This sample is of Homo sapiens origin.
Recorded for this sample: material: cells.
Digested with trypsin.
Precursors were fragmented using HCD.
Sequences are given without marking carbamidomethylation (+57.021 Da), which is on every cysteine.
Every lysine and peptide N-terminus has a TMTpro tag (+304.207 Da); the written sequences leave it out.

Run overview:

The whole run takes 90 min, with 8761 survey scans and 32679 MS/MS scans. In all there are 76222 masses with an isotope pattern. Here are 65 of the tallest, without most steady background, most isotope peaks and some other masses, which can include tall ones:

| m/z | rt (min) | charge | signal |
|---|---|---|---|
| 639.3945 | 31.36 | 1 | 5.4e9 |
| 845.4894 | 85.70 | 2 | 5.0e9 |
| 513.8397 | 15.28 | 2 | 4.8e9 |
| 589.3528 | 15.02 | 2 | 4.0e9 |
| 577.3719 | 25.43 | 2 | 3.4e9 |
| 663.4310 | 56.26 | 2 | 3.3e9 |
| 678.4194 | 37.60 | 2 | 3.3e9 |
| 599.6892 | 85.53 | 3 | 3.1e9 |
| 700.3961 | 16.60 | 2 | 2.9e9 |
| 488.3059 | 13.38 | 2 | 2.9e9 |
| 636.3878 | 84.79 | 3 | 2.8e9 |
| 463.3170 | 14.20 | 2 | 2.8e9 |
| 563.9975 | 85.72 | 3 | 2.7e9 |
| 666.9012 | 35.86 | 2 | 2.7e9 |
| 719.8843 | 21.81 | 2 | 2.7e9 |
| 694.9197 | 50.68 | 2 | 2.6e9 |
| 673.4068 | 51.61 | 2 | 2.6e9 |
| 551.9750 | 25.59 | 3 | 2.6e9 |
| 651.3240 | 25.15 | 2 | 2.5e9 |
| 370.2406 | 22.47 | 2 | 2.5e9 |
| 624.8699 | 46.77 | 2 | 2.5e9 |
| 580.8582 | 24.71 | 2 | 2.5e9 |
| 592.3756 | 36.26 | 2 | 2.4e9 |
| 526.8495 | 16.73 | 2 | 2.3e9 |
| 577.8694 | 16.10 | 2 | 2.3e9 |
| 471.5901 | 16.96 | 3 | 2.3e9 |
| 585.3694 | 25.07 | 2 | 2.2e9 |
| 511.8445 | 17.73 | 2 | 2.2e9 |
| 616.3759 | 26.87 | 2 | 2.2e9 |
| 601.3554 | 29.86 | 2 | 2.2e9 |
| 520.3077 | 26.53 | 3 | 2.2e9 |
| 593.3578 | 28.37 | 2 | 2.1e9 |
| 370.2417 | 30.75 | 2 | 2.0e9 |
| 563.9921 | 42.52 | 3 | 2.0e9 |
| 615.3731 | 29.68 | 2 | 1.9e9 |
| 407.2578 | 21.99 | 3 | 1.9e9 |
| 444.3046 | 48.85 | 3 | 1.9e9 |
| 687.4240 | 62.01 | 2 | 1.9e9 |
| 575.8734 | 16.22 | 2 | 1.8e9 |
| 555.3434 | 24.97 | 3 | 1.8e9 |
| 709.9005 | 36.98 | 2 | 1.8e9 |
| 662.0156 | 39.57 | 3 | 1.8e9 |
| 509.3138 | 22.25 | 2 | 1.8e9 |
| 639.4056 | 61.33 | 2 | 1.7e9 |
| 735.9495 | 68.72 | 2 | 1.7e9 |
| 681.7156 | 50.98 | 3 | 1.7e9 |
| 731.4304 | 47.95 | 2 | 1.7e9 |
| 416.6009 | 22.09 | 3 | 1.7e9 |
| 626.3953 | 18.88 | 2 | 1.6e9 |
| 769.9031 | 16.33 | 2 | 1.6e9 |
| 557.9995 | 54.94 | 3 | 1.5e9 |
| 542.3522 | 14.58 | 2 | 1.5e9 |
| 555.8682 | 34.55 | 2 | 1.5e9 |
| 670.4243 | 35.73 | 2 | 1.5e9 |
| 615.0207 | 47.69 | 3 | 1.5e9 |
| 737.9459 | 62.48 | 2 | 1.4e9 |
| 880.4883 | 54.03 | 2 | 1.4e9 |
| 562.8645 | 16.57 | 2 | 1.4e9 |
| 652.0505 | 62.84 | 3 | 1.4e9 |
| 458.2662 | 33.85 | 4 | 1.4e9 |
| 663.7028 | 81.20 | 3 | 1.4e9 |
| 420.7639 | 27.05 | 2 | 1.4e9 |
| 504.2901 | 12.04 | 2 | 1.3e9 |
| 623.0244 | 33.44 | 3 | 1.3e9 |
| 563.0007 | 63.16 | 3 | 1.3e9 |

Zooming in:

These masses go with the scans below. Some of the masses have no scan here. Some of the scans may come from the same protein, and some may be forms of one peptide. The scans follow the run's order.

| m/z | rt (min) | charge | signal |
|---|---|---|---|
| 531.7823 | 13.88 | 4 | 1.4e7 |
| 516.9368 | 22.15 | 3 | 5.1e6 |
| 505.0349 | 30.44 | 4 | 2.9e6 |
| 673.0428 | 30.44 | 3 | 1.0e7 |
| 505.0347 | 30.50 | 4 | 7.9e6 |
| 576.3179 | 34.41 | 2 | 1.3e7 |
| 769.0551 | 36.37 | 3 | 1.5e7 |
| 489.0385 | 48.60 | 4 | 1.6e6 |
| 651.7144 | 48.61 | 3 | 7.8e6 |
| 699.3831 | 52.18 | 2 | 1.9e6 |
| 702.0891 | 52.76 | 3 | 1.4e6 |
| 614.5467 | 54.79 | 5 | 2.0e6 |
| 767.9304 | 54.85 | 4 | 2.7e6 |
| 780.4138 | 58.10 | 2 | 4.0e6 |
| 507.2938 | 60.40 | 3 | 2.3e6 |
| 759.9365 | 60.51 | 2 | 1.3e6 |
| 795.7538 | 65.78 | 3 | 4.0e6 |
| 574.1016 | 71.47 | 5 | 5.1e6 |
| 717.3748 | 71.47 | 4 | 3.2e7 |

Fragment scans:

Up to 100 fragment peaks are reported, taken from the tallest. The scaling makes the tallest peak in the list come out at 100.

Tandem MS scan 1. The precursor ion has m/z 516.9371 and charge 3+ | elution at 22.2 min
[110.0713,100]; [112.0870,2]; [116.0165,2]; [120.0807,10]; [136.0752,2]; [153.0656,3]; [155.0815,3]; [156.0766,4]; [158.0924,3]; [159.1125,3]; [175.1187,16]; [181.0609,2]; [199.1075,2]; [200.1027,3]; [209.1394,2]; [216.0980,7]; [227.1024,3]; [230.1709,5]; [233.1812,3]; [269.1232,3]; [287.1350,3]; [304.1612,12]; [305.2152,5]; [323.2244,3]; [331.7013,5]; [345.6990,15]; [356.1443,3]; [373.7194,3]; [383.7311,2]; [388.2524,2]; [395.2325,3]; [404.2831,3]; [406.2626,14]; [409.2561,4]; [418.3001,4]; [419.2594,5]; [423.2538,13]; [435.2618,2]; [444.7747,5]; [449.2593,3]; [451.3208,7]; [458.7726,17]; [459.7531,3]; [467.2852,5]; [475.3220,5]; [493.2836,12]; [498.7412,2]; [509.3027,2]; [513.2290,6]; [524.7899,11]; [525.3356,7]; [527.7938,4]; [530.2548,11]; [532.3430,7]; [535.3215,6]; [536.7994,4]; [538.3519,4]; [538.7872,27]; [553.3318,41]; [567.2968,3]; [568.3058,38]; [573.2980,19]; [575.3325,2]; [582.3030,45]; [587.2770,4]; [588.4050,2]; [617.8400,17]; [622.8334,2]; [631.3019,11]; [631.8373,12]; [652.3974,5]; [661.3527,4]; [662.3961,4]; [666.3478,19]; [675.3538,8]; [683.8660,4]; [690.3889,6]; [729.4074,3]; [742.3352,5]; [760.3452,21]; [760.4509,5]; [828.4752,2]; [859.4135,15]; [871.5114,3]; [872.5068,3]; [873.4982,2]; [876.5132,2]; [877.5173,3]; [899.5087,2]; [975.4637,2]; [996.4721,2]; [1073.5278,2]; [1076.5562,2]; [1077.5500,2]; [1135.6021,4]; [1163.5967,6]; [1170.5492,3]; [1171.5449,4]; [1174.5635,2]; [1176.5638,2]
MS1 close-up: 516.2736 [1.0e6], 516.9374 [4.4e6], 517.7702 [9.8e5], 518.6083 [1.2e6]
Rank 1: TFHVETPEER
Certainty: 0.99
Marked peaks:
imm H 110.0713
imm R-NH3 112.0870
imm F 120.0807
y1-NH3 158.0924
y1 175.1187
TP internal 199.1075
PE internal 227.1024
y2-NH3 287.1350
y2 304.1612
whole tag 305.2152
b3(2+) 345.6990
PEE internal 356.1443
b4(2+) 395.2325
b1 406.2626
b5(2+) 459.7531
y8(2+) 498.7412
y4-NH3 513.2290
a2 525.3356
y4 530.2548
b2-H2O 535.3215
b2 553.3318
y5 631.3019
a3 662.3961
b3 690.3889
y6-H2O 742.3352
y6 760.3452
y7 859.4135
y8 996.4721

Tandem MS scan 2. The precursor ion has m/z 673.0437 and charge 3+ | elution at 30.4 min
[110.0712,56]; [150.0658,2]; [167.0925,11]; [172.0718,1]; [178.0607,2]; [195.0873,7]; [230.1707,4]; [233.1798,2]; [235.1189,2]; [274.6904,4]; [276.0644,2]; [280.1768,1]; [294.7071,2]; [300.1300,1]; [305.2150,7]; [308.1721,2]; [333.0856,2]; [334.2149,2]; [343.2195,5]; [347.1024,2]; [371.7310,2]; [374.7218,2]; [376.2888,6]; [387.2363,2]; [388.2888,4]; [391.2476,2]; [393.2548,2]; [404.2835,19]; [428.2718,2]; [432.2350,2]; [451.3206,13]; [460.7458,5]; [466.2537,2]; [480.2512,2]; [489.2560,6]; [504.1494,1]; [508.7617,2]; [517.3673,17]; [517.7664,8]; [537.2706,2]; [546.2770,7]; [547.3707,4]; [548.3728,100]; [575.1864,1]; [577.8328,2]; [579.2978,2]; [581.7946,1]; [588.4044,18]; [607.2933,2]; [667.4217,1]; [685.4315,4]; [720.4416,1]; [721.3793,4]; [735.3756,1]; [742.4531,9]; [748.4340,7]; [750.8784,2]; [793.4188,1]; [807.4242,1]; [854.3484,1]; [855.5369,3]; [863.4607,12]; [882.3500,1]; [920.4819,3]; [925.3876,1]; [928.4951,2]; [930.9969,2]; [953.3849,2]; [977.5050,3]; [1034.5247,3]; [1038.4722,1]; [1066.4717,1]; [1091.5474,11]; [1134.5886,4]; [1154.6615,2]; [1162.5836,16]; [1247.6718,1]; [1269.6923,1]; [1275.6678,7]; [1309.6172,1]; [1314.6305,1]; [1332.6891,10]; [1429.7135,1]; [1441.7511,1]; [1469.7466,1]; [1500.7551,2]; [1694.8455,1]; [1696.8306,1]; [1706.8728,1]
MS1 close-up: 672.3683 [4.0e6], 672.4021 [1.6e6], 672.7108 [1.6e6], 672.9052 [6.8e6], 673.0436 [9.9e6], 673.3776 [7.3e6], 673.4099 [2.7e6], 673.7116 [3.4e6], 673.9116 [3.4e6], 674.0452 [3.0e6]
Rank 1: VIACDGGGGALGHPK
Certainty: 0.99
Marked peaks:
imm H 110.0712
GH-CO internal 167.0925
GGG internal 172.0718
GH internal 195.0873
HP internal 235.1189
y2(2+) 274.6904
CD internal 276.0644
whole tag 305.2150
LGH internal 308.1721
CDG internal 333.0856
y3(2+) 343.2195
ACD internal 347.1024
y4(2+) 371.7310
a1 376.2888
b1 404.2835
y5(2+) 428.2718
y1 451.3206
b2 517.3673
y2 548.3728
y10(2+) 577.8328
b3 588.4044
y3-H2O 667.4217
y3 685.4315
a4 720.4416
b13(2+) 735.3756
y4 742.4531
b4 748.4340
y13(2+) 750.8784
y14(2+) 807.4242
y5 855.5369
b5 863.4607
b6 920.4819
b7 977.5050
b8 1034.5247
b9 1091.5474
a10 1134.5886
y10 1154.6615
b10 1162.5836
a11 1247.6718
y11 1269.6923
b11 1275.6678
b12 1332.6891
y12 1429.7135
a13 1441.7511
b13 1469.7466
y13 1500.7551

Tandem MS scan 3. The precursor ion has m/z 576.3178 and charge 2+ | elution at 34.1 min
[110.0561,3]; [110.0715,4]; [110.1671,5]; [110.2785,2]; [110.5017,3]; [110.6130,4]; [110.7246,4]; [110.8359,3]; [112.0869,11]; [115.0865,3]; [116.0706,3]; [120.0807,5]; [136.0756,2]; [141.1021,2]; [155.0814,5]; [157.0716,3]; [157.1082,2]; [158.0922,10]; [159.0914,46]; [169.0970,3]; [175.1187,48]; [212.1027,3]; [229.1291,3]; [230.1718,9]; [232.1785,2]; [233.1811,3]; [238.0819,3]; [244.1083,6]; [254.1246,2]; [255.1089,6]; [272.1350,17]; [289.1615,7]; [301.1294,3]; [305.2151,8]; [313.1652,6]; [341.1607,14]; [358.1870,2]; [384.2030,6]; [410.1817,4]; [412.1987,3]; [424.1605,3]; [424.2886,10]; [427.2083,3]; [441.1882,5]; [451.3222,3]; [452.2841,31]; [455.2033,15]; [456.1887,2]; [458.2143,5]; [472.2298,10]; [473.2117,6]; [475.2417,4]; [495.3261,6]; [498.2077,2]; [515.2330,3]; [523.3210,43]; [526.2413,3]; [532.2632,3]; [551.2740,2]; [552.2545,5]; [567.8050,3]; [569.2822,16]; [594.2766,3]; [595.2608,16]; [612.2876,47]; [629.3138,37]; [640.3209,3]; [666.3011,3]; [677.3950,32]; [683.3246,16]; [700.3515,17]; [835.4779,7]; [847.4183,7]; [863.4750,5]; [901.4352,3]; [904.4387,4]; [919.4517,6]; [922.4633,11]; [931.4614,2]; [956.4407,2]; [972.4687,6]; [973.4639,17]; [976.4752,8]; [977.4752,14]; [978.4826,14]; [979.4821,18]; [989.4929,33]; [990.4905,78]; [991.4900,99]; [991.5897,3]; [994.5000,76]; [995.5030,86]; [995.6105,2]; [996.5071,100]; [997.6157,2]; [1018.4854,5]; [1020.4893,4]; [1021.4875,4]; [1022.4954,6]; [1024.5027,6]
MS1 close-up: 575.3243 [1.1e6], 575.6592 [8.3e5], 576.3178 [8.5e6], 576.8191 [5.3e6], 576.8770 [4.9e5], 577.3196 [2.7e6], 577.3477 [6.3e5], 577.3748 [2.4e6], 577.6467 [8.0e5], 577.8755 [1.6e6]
Rank 1: FAPGWNR
Certainty: 0.99
Marked peaks:
imm R-NH3 112.0869
imm F 120.0807
y1-H2O 157.1082
y1-NH3 158.0922
imm W 159.0914
y1 175.1187
y2-NH3 272.1350
y2 289.1615
whole tag 305.2151
PGW internal 341.1607
APGW internal 412.1987
a1 424.2886
b1 452.2841
PGWN internal 455.2033
y3-NH3 458.2143
y3 475.2417
a2 495.3261
y4-NH3 515.2330
b2 523.3210
y4 532.2632
parent-NH3(2+) 567.8050
y5-NH3 612.2876
y5 629.3138
b4 677.3950
y6-NH3 683.3246
y6 700.3515
a5 835.4779
b5 863.4750

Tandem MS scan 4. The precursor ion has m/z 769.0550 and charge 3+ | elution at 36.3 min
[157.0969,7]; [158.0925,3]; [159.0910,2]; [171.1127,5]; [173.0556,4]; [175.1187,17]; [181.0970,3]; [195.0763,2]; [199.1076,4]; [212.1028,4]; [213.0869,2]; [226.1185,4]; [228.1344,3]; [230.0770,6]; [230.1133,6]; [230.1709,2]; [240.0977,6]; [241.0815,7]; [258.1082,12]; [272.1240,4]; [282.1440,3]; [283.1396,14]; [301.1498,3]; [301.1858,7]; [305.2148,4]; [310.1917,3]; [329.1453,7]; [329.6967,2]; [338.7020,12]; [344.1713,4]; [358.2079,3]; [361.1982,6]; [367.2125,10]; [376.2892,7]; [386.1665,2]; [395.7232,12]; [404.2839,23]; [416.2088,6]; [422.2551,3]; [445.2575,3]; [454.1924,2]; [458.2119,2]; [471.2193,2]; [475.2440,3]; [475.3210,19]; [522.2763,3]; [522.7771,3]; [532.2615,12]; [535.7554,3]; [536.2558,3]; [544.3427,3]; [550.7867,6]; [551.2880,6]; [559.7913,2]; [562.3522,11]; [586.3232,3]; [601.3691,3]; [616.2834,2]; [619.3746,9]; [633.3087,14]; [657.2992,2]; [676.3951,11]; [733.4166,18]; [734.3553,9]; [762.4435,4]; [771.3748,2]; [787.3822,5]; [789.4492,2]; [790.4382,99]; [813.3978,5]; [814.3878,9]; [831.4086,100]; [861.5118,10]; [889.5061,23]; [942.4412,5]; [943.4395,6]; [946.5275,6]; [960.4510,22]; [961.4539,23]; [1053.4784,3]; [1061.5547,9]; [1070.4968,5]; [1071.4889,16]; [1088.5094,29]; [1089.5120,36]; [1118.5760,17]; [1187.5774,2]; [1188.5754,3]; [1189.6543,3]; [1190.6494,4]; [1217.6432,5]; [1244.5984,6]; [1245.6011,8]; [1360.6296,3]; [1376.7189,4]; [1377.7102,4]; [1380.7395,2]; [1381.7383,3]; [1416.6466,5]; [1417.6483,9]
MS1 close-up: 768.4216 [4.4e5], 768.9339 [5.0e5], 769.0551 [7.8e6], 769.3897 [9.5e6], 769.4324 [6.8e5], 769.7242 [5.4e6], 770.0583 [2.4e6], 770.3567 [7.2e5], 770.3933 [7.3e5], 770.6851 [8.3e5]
Rank 1: VASGGGGVGDGVQEPTTGNWR
Certainty: 0.99
Marked peaks:
GV internal 157.0969
y1-NH3 158.0925
imm W 159.0910
PT-CO internal 171.1127
GD internal 173.0556
y1 175.1187
PT-H2O internal 181.0970
PT internal 199.1076
VQ internal 228.1344
GDG internal 230.0770
QE-CO internal 230.1133
QE-H2O internal 240.0977
QE internal 258.1082
VGD internal 272.1240
whole tag 305.2148
GVGD internal 329.1453
y2-NH3 344.1713
y2 361.1982
a1 376.2892
b1 404.2839
y7(2+) 416.2088
y3-NH3 458.2119
PTTGN internal 471.2193
y3 475.2440
b2 475.3210
y4 532.2615
y9-H2O(2+) 535.7554
y9-H2O(2+) iso1 536.2558
b3-H2O 544.3427
b3 562.3522
b4-H2O 601.3691
y5-NH3 616.2834
b4 619.3746
y5 633.3087
PTTGNW internal 657.2992
b5 676.3951
b6 733.4166
y6 734.3553
a7 762.4435
b7 790.4382
y7-H2O 813.3978
y7-NH3 814.3878
y7 831.4086
a8 861.5118
b8 889.5061
y8-H2O 942.4412
y8-NH3 943.4395
b9 946.5275
y8 960.4510
y8 iso1 961.4539
b10 1061.5547
y9-H2O 1070.4968
y9-NH3 1071.4889
y9 1088.5094
y9 iso1 1089.5120
b11 1118.5760
y10 1187.5774
y10 iso1 1188.5754
a12 1189.6543
a12 iso1 1190.6494
b12 1217.6432
y11 1244.5984
y11 iso1 1245.6011
y13 1416.6466

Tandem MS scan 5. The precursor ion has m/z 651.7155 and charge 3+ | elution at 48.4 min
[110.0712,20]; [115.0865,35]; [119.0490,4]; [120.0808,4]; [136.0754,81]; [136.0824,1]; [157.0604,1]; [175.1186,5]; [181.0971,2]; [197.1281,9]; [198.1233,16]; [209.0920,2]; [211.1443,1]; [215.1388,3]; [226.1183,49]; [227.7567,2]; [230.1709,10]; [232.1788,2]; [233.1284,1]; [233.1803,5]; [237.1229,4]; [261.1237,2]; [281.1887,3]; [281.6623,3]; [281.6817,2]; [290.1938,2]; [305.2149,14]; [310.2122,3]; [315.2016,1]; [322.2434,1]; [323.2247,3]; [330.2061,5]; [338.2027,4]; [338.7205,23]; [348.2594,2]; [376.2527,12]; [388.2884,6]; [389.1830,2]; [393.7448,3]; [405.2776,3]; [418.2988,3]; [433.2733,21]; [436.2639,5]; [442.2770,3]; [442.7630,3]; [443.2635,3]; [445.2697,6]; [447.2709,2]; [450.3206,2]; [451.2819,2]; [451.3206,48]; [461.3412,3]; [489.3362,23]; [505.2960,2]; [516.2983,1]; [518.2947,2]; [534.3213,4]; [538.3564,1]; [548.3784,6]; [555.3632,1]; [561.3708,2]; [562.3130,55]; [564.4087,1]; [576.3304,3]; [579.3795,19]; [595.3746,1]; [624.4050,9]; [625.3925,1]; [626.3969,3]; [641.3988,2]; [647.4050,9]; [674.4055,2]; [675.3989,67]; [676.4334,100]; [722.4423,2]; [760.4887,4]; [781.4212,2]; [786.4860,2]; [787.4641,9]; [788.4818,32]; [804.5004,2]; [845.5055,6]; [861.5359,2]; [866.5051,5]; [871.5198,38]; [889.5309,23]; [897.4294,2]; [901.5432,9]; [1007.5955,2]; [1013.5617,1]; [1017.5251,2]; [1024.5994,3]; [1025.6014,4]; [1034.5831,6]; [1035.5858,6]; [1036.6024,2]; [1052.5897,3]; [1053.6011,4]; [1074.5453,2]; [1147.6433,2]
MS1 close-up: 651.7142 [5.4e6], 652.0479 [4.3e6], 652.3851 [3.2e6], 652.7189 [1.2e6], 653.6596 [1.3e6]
Rank 1: QELITYPQPQK
Certainty: 0.99
Marked peaks:
imm Y 136.0754
IT-H2O internal 197.1281
PQ-CO internal 198.1233
IT internal 215.1388
PQ internal 226.1183
YP-CO internal 233.1284
YP internal 261.1237
y2-NH3(2+) 281.6817
y2(2+) 290.1938
whole tag 305.2149
y3-NH3(2+) 330.2061
y3(2+) 338.7205
YPQ internal 389.1830
a1 405.2776
b1 433.2733
y5-NH3(2+) 442.7630
y5-NH3(2+) iso1 443.2635
y5(2+) 451.2819
y1 451.3206
a2 534.3213
y2-H2O 561.3708
b2 562.3130
y2 579.3795
a3 647.4050
b3 675.3989
y3 676.4334
a4 760.4887
y4-NH3 787.4641
b4 788.4818
y4 804.5004
a5 861.5359
b5-H2O 871.5198
b5 889.5309
y5 901.5432
a6 1024.5994
a6 iso1 1025.6014
b6-H2O 1034.5831
b6-H2O iso1 1035.5858
b6 1052.5897
y7-H2O 1147.6433

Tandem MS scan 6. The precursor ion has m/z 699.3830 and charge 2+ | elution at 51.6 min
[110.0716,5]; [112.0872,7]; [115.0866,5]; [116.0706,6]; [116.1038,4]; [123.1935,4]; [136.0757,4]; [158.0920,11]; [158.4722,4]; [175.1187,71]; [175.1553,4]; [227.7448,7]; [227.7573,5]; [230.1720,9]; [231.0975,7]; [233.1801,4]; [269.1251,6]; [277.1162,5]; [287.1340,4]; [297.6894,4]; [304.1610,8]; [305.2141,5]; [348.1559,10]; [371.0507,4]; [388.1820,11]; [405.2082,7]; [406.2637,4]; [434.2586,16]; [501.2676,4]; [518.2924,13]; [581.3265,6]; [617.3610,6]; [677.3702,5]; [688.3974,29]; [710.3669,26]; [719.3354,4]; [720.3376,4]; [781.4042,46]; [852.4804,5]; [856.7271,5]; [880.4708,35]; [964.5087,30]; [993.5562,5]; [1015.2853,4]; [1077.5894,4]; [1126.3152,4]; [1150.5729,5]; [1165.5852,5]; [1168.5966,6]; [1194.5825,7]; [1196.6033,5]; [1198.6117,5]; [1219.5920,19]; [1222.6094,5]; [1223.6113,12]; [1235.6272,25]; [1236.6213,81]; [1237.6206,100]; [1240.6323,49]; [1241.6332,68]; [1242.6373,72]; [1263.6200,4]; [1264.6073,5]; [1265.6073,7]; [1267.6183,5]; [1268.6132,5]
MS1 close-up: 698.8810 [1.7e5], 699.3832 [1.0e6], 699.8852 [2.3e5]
Rank 1: EFEAVLTER
Certainty: 0.99
Marked peaks:
imm R-NH3 112.0872
y1-NH3 158.0920
y1 175.1187
y2-NH3 287.1340
y2 304.1610
whole tag 305.2141
FEA internal 348.1559
y3-NH3 388.1820
y3 405.2082
a1 406.2637
b1 434.2586
y4-NH3 501.2676
y4 518.2924
b2 581.3265
y5 617.3610
y6 688.3974
b3 710.3669
b4 781.4042
a5 852.4804
b5 880.4708
y8 964.5087
b6 993.5562

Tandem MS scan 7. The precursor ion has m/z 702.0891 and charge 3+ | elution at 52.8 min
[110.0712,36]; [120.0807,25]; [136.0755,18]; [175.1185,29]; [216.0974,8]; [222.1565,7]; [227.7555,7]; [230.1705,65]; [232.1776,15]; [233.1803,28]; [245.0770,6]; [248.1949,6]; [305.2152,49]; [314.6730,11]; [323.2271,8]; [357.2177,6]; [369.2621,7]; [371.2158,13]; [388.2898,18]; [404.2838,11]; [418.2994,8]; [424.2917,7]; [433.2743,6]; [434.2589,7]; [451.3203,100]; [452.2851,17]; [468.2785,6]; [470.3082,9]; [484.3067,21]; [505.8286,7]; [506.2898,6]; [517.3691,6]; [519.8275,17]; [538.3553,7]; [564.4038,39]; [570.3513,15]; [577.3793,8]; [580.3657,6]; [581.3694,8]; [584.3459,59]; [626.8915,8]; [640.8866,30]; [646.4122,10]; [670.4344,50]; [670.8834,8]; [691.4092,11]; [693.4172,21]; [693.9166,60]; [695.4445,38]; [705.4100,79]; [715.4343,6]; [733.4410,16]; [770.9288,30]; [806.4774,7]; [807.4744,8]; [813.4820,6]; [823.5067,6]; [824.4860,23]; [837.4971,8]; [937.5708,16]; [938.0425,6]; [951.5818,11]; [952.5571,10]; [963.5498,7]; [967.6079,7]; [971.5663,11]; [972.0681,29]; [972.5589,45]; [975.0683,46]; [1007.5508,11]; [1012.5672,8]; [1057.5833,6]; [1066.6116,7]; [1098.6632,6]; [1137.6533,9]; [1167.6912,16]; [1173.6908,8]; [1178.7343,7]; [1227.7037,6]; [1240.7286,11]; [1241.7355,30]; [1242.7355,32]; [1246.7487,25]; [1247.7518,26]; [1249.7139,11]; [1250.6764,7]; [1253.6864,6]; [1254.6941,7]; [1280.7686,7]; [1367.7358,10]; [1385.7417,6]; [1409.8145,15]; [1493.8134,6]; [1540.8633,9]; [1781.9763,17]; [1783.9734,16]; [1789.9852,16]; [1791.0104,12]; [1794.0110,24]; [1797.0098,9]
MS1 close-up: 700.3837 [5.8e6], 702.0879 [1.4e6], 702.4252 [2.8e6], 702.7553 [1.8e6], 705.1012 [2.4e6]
Rank 1: KTEAELEMLK
Certainty: 0.99
Marked peaks:
whole tag 305.2152
b1(2+) 369.2621
y1 451.3203
b3(2+) 484.3067
b4(2+) 519.8275
y2 564.4038
b5(2+) 584.3459
b6(2+) 640.8866
y3 695.4445
b7(2+) 705.4100
b8(2+) 770.9288
y4-H2O 806.4774
y4 824.4860
y5 937.5708
b3 967.6079
y6 1066.6116
y7 1137.6533
b5 1167.6912
b6 1280.7686
y9 1367.7358
b7 1409.8145
b8 1540.8633

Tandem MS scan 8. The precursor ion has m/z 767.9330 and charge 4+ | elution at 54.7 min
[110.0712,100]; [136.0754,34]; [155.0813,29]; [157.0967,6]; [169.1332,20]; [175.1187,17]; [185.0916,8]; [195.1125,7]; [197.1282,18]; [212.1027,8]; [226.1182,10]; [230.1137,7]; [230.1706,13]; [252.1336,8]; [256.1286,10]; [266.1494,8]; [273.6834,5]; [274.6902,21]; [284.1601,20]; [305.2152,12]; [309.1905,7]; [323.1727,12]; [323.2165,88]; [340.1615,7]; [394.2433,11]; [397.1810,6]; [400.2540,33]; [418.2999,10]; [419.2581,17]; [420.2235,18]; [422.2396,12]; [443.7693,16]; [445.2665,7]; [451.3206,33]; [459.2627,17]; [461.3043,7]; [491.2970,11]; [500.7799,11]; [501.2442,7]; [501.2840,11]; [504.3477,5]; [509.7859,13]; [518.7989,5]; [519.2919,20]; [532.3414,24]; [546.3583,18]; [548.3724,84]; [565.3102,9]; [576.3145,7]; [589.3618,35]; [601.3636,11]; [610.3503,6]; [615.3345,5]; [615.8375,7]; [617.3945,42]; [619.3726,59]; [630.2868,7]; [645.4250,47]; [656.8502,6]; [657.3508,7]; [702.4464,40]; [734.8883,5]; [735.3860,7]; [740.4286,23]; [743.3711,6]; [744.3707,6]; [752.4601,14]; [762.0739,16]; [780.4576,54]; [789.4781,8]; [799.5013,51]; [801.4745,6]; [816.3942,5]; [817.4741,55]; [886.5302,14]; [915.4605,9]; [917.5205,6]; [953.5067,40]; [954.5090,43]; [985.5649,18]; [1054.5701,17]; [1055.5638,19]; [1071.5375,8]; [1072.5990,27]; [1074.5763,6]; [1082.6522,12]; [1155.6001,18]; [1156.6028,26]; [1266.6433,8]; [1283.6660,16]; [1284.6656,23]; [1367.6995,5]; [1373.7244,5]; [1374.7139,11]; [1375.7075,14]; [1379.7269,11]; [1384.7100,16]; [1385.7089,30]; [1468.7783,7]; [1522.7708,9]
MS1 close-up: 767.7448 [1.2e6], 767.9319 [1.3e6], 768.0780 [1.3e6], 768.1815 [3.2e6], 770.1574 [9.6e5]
Rank 1: NLSPTPASPNQGPPPQVPVSPGPPK
Certainty: 0.99
Marked peaks:
GP internal 155.0813
SP-CO internal 157.0967
VP-CO internal 169.1332
SP internal 185.0916
PP internal 195.1125
VP internal 197.1282
PN internal 212.1027
PQ internal 226.1182
GPP internal 252.1336
PAS internal 256.1286
PVS-H2O internal 266.1494
y2(2+) 274.6902
PVS internal 284.1601
whole tag 305.2152
PPQ internal 323.1727
y3(2+) 323.2165
PNQ internal 340.1615
PNQG internal 397.1810
y5(2+) 400.2540
b1 419.2581
PPPQ internal 420.2235
PPQV internal 422.2396
y6(2+) 443.7693
y1 451.3206
a2 504.3477
PPPQV internal 519.2919
b2 532.3414
y2 548.3724
b3-H2O 601.3636
b3 619.3726
y3 645.4250
y4 702.4464
a5 789.4781
y5 799.5013
b5 817.4741
y6 886.5302
b7 985.5649
b8-NH3 1055.5638
b8 1072.5990
y8 1082.6522
b12 1468.7783
Apparently also in the isolation window: LQAYHTQTTPLIEYYR (3+), giving y1 175.1187, y3 501.2442, b2 546.3583, b3 617.3945, y4 630.2868, y5 743.3711, b4 780.4576, b5 917.5205, y7 953.5067, y9 1155.6001, y10 1283.6660, y11 1384.7100

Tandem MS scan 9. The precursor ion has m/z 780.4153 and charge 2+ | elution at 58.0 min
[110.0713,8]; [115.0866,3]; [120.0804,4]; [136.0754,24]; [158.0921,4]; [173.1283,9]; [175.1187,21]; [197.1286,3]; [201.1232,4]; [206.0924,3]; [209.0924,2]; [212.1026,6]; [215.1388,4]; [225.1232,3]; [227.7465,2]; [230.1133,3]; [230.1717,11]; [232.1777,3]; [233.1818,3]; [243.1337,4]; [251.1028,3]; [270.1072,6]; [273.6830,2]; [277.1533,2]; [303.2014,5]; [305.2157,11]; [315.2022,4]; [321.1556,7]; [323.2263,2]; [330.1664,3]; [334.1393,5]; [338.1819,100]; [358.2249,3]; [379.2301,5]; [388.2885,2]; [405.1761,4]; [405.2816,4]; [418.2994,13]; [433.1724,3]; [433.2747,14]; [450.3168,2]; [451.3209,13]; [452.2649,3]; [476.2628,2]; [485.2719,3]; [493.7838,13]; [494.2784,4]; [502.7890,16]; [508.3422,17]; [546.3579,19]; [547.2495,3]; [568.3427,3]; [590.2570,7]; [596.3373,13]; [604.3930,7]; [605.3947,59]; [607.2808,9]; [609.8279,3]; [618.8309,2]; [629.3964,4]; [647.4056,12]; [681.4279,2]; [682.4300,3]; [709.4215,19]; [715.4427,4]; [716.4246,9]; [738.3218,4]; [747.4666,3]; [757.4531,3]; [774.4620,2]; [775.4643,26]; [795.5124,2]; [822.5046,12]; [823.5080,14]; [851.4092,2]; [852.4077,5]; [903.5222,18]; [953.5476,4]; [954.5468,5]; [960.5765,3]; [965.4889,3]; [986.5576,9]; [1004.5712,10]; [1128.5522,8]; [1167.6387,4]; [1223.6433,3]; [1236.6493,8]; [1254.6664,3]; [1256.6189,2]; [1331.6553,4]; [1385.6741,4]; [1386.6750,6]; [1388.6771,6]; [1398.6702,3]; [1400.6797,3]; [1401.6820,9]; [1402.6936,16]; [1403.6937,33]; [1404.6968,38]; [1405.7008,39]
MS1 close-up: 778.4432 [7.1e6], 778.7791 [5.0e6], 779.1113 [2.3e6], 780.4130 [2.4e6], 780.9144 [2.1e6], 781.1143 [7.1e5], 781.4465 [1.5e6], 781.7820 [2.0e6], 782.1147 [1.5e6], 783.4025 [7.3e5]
Rank 1: QYLLMPGDYR
Certainty: 0.99
Marked peaks:
imm Y 136.0754
y1-NH3 158.0921
y1 175.1187
PGD internal 270.1072
whole tag 305.2157
y2-NH3 321.1556
y2 338.1819
a1 405.2816
PGDY internal 433.1724
b1 433.2747
a2 568.3427
y5-NH3 590.2570
b2 596.3373
y5 607.2808
a3 681.4279
b3 709.4215
y6 738.3218
b4 822.5046
y7 851.4092
b5 953.5476

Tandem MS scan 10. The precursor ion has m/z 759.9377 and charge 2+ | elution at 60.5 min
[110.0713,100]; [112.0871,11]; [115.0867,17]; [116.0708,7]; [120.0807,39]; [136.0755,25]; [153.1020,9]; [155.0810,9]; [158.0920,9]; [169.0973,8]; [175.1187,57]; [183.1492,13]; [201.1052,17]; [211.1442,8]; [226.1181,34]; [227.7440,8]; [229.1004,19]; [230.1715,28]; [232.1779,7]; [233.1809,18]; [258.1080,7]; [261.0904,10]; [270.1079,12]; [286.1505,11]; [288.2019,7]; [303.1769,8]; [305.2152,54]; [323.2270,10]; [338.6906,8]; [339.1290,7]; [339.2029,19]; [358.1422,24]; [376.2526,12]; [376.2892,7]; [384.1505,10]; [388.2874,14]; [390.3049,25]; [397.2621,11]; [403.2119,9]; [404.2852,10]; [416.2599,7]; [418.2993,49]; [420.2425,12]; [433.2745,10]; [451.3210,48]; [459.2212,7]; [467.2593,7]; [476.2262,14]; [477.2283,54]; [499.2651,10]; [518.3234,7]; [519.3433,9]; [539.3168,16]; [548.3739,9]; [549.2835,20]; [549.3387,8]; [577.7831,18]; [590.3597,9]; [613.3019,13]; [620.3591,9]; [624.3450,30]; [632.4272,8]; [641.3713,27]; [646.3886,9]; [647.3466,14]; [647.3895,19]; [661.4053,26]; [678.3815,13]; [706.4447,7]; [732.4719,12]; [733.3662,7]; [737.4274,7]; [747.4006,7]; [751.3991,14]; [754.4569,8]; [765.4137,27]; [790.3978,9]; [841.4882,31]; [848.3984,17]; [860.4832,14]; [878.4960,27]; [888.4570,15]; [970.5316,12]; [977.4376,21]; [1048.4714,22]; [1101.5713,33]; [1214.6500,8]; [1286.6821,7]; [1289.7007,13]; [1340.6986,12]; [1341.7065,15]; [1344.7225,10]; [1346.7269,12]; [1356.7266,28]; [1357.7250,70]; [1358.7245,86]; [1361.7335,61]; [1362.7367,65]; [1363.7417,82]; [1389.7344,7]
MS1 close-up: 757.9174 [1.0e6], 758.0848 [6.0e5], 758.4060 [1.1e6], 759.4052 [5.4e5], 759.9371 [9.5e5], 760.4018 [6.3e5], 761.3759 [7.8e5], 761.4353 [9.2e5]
Rank 1: IMESLPQIQR
Certainty: 0.99
Marked peaks:
imm R-NH3 112.0871
y1-NH3 158.0920
y1 175.1187
y2-NH3 286.1505
y2 303.1769
whole tag 305.2152
LPQ internal 339.2029
a1 390.3049
y3 416.2599
b1 418.2993
PQIQ internal 467.2593
b2 549.3387
y5-NH3 624.3450
y5 641.3713
b3 678.3815
y6-NH3 737.4274
b4-H2O 747.4006
y6 754.4569
b4 765.4137
y7 841.4882
b5-H2O 860.4832
b5 878.4960
y8 970.5316
y9 1101.5713

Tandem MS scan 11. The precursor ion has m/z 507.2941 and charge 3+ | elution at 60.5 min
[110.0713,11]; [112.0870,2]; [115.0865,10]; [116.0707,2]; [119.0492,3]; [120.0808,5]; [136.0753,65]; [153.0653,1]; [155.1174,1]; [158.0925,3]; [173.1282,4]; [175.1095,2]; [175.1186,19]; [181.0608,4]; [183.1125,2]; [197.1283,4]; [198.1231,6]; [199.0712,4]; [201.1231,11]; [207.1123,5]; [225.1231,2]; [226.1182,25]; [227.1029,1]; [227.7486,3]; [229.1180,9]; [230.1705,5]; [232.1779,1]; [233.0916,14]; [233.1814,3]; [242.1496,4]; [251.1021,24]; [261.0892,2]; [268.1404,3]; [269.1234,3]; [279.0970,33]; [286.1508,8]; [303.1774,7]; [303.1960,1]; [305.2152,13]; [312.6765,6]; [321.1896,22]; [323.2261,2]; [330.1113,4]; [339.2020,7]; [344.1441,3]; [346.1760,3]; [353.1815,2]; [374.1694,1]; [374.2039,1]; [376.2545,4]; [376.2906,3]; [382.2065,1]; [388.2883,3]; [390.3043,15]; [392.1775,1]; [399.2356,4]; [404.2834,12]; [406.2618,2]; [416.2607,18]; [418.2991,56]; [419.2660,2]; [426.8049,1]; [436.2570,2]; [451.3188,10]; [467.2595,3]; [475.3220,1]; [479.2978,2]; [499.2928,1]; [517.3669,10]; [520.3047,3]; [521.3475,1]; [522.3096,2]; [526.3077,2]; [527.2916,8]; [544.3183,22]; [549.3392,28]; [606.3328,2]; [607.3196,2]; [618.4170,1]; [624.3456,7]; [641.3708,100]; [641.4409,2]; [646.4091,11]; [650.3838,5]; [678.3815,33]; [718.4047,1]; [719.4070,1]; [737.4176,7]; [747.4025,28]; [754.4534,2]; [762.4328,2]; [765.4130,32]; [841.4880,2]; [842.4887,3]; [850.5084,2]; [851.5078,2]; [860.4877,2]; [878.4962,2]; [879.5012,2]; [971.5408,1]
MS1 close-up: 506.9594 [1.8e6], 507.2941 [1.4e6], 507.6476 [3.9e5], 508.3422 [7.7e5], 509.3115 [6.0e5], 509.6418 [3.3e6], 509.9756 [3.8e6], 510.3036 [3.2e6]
Rank 1: IMESLPQIQR selected as M+1
Certainty: 0.99
Marked peaks:
imm R-NH3 112.0870
y1-NH3 158.0925
SL-CO internal 173.1282
y1 175.1186
SL-H2O internal 183.1125
PQ-CO internal 198.1231
SL internal 201.1231
PQ internal 226.1182
QI internal 242.1496
ME internal 261.0892
y2-NH3 286.1508
y2 303.1774
whole tag 305.2152
y5-NH3(2+) 312.6765
y5(2+) 321.1896
LPQ internal 339.2020
a1 390.3043
y3-NH3 399.2356
y3 416.2607
b1 418.2991
PQIQ internal 467.2595
a2 521.3475
y4-H2O 526.3077
y4-NH3 527.2916
y4 544.3183
b2 549.3392
y5-NH3 624.3456
y5 641.3708
a3 650.3838
b3 678.3815
a4 737.4176
b4-H2O 747.4025
y6 754.4534
b4 765.4130
y7 841.4880
y7 iso1 842.4887
b5-H2O 860.4877
b5 878.4962
b5 iso1 879.5012

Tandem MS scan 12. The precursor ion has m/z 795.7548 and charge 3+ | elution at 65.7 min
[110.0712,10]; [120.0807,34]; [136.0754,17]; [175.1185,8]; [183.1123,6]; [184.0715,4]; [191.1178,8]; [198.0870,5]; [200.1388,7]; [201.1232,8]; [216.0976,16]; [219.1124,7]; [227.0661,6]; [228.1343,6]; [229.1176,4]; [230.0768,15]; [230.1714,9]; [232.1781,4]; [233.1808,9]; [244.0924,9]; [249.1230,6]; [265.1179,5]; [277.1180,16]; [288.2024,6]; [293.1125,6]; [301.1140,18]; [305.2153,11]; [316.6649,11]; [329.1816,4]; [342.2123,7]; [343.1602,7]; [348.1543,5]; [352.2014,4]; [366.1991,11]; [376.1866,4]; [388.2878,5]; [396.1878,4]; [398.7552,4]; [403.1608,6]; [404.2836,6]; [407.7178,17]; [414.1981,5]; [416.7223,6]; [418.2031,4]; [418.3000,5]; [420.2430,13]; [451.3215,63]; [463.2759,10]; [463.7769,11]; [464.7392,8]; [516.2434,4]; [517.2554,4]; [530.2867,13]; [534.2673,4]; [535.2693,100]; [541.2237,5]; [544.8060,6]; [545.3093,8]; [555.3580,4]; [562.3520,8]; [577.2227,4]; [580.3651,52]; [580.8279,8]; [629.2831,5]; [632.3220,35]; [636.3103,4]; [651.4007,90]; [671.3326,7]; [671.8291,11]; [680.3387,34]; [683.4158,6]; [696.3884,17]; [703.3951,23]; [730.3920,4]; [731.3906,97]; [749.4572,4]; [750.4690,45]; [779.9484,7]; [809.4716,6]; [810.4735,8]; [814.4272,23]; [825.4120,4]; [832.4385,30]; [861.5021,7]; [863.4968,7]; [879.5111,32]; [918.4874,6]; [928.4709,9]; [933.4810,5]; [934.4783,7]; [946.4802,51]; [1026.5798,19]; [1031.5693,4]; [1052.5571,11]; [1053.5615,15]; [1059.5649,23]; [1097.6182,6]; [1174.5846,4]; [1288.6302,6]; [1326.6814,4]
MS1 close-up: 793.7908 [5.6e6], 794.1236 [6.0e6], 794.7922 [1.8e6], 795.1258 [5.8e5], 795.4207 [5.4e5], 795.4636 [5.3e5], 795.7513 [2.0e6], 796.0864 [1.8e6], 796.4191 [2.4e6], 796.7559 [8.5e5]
Rank 1: DDPVTNLN[Deamidated]NAFEVAEK
Certainty: 0.85
Lower-ranked matches: DDPVTNLNN[Deamidated]AFEVAEK (prob. 0.15)
Marked peaks (top candidate):
imm F 120.0807
VT-H2O internal 183.1123
AF-CO internal 191.1178
TN-H2O internal 198.0870
NL-CO internal 200.1388
VT internal 201.1232
TN internal 216.0976
AF internal 219.1124
NL internal 228.1343
LN[Deamidated] internal 229.1176
N[Deamidated]N internal 230.0768
FE-CO internal 249.1230
FE internal 277.1180
N[Deamidated]NA internal 301.1140
whole tag 305.2153
TNL internal 329.1816
NLN[Deamidated] internal 343.1602
AFE internal 348.1543
FEV internal 376.1866
LN[Deamidated]NA internal 414.1981
b1 420.2430
y1 451.3215
b2-H2O 517.2554
b2 535.2693
y2-H2O 562.3520
y2 580.3651
b3 632.3220
y3 651.4007
a4 703.3951
b4 731.3906
y4 750.4690
b5-H2O 814.4272
b5 832.4385
y5-H2O 861.5021
y5 879.5111
a6 918.4874
b6-H2O 928.4709
b6 946.4802
y6 1026.5798
a7 1031.5693
b7 1059.5649
y7 1097.6182
b8 1174.5846
b9 1288.6302
y9 1326.6814

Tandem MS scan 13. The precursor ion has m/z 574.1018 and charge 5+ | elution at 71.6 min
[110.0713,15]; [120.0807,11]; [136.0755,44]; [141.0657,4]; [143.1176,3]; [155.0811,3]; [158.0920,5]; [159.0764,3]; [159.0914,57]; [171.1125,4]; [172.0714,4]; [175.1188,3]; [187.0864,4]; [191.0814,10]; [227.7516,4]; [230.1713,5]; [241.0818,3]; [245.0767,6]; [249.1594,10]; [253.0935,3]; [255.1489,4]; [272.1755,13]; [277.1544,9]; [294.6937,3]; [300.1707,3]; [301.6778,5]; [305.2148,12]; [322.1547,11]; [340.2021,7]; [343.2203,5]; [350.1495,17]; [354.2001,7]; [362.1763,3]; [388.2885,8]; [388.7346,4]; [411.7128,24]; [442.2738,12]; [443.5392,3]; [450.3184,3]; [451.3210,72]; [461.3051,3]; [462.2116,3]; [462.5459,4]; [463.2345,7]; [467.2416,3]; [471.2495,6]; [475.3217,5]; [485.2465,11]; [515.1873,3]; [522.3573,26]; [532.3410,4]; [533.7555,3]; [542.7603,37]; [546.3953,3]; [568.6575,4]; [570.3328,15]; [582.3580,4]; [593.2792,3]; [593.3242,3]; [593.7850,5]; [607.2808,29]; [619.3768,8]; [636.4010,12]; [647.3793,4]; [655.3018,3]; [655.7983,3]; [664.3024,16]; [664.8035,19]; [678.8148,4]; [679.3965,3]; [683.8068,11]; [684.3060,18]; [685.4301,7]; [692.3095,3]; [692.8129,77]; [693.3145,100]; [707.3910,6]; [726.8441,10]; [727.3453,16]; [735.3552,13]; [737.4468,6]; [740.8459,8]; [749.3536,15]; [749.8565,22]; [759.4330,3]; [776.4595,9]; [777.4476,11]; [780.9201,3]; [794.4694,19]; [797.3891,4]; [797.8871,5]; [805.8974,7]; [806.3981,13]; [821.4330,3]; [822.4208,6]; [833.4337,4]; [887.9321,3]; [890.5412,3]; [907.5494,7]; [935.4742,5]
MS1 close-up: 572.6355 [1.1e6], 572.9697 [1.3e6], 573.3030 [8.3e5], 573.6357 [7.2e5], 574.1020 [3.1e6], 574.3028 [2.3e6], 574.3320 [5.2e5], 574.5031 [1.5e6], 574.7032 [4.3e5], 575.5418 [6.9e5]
Rank 1: HQHDFDENGIIYWIGTNAK
Certainty: 0.99
Marked peaks:
imm H 110.0713
imm F 120.0807
imm Y 136.0755
GT-H2O internal 141.0657
GI-CO internal 143.1176
GT internal 159.0764
imm W 159.0914
GI internal 171.1125
NG internal 172.0714
DE internal 245.0767
HD internal 253.0935
WI-CO internal 272.1755
b2-NH3(2+) 277.1544
WI internal 300.1707
whole tag 305.2148
YW-CO internal 322.1547
YW internal 350.1495
b3(2+) 354.2001
b6(3+) 362.1763
y5-H2O(2+) 388.7346
b4(2+) 411.7128
b1 442.2738
y1 451.3210
b9(3+) 462.2116
b9(3+) iso1 462.5459
IYW internal 463.2345
b5(2+) 485.2465
HDFD internal 515.1873
y2 522.3573
b6-H2O(2+) 533.7555
b6(2+) 542.7603
b2 570.3328
b7(2+) 607.2808
y3-NH3 619.3768
y3 636.4010
b8-H2O(2+) 655.3018
b8-H2O(2+) iso1 655.7983
b8(2+) 664.3024
b8(2+) iso1 664.8035
a3 679.3965
b9-H2O(2+) 683.8068
b9-NH3(2+) 684.3060
b9(2+) 692.8129
b9(2+) iso1 693.3145
b3 707.3910
y4 737.4468
b10-NH3(2+) 740.8459
b10(2+) 749.3536
b10(2+) iso1 749.8565
y5-H2O 776.4595
y5-NH3 777.4476
y5 794.4694
b11-NH3(2+) 797.3891
b11-NH3(2+) iso1 797.8871
b11(2+) 805.8974
b11(2+) iso1 806.3981
b4 822.4208
y6 907.5494

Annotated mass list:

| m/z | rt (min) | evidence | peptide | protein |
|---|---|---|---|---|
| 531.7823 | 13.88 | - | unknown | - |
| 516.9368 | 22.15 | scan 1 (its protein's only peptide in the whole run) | TFHVETPEER | AKT1 (rests on one peptide) |
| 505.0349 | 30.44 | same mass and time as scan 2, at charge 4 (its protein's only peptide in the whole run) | VIACDGGGGALGHPK | NDUFS6 (rests on one peptide) |
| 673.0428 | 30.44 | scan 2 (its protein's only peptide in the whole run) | VIACDGGGGALGHPK | NDUFS6 (rests on one peptide) |
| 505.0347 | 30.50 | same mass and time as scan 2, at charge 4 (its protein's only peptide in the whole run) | VIACDGGGGALGHPK | NDUFS6 (rests on one peptide) |
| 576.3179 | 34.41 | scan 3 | FAPGWNR | RBM6 |
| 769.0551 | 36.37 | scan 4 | VASGGGGVGDGVQEPTTGNWR | DNM1L |
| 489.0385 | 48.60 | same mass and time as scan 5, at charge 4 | QELITYPQPQK | RBM6 |
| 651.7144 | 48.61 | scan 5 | QELITYPQPQK | RBM6 |
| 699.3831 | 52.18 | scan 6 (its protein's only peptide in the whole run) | EFEAVLTER | CCDC127 (rests on one peptide) |
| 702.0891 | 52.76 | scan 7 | KTEAELEMLK | SYNE2 |
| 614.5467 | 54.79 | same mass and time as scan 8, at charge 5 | NLSPTPASPNQGPPPQVPVSPGPPK | LNPK |
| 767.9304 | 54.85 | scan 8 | NLSPTPASPNQGPPPQVPVSPGPPK | LNPK |
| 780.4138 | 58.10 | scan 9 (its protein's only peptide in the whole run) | QYLLMPGDYR | CRYGD (rests on one peptide) |
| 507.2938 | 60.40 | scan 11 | IMESLPQIQR selected as M+1 | SYNE2 |
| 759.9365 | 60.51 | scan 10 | IMESLPQIQR | SYNE2 |
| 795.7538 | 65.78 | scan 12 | DDPVTNLN[Deamidated]NAFEVAEK (site uncertain) | ACTN4 |
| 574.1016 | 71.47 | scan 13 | HQHDFDENGIIYWIGTNAK | HECTD1 |
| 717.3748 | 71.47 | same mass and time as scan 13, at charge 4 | HQHDFDENGIIYWIGTNAK | HECTD1 |

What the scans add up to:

- Scans 3 and 5: 2 peptides of RNA-binding protein 6 (RBM6, P78332). These scans cover residues 22-28 and 570-580 of its 1123 residues.
- Scans 7, 10 and 11: 2 peptides of Nesprin-2 (SYNE2, Q8WXH0). These scans cover residues 3878-3887 and 6569-6578 of its 6885 residues.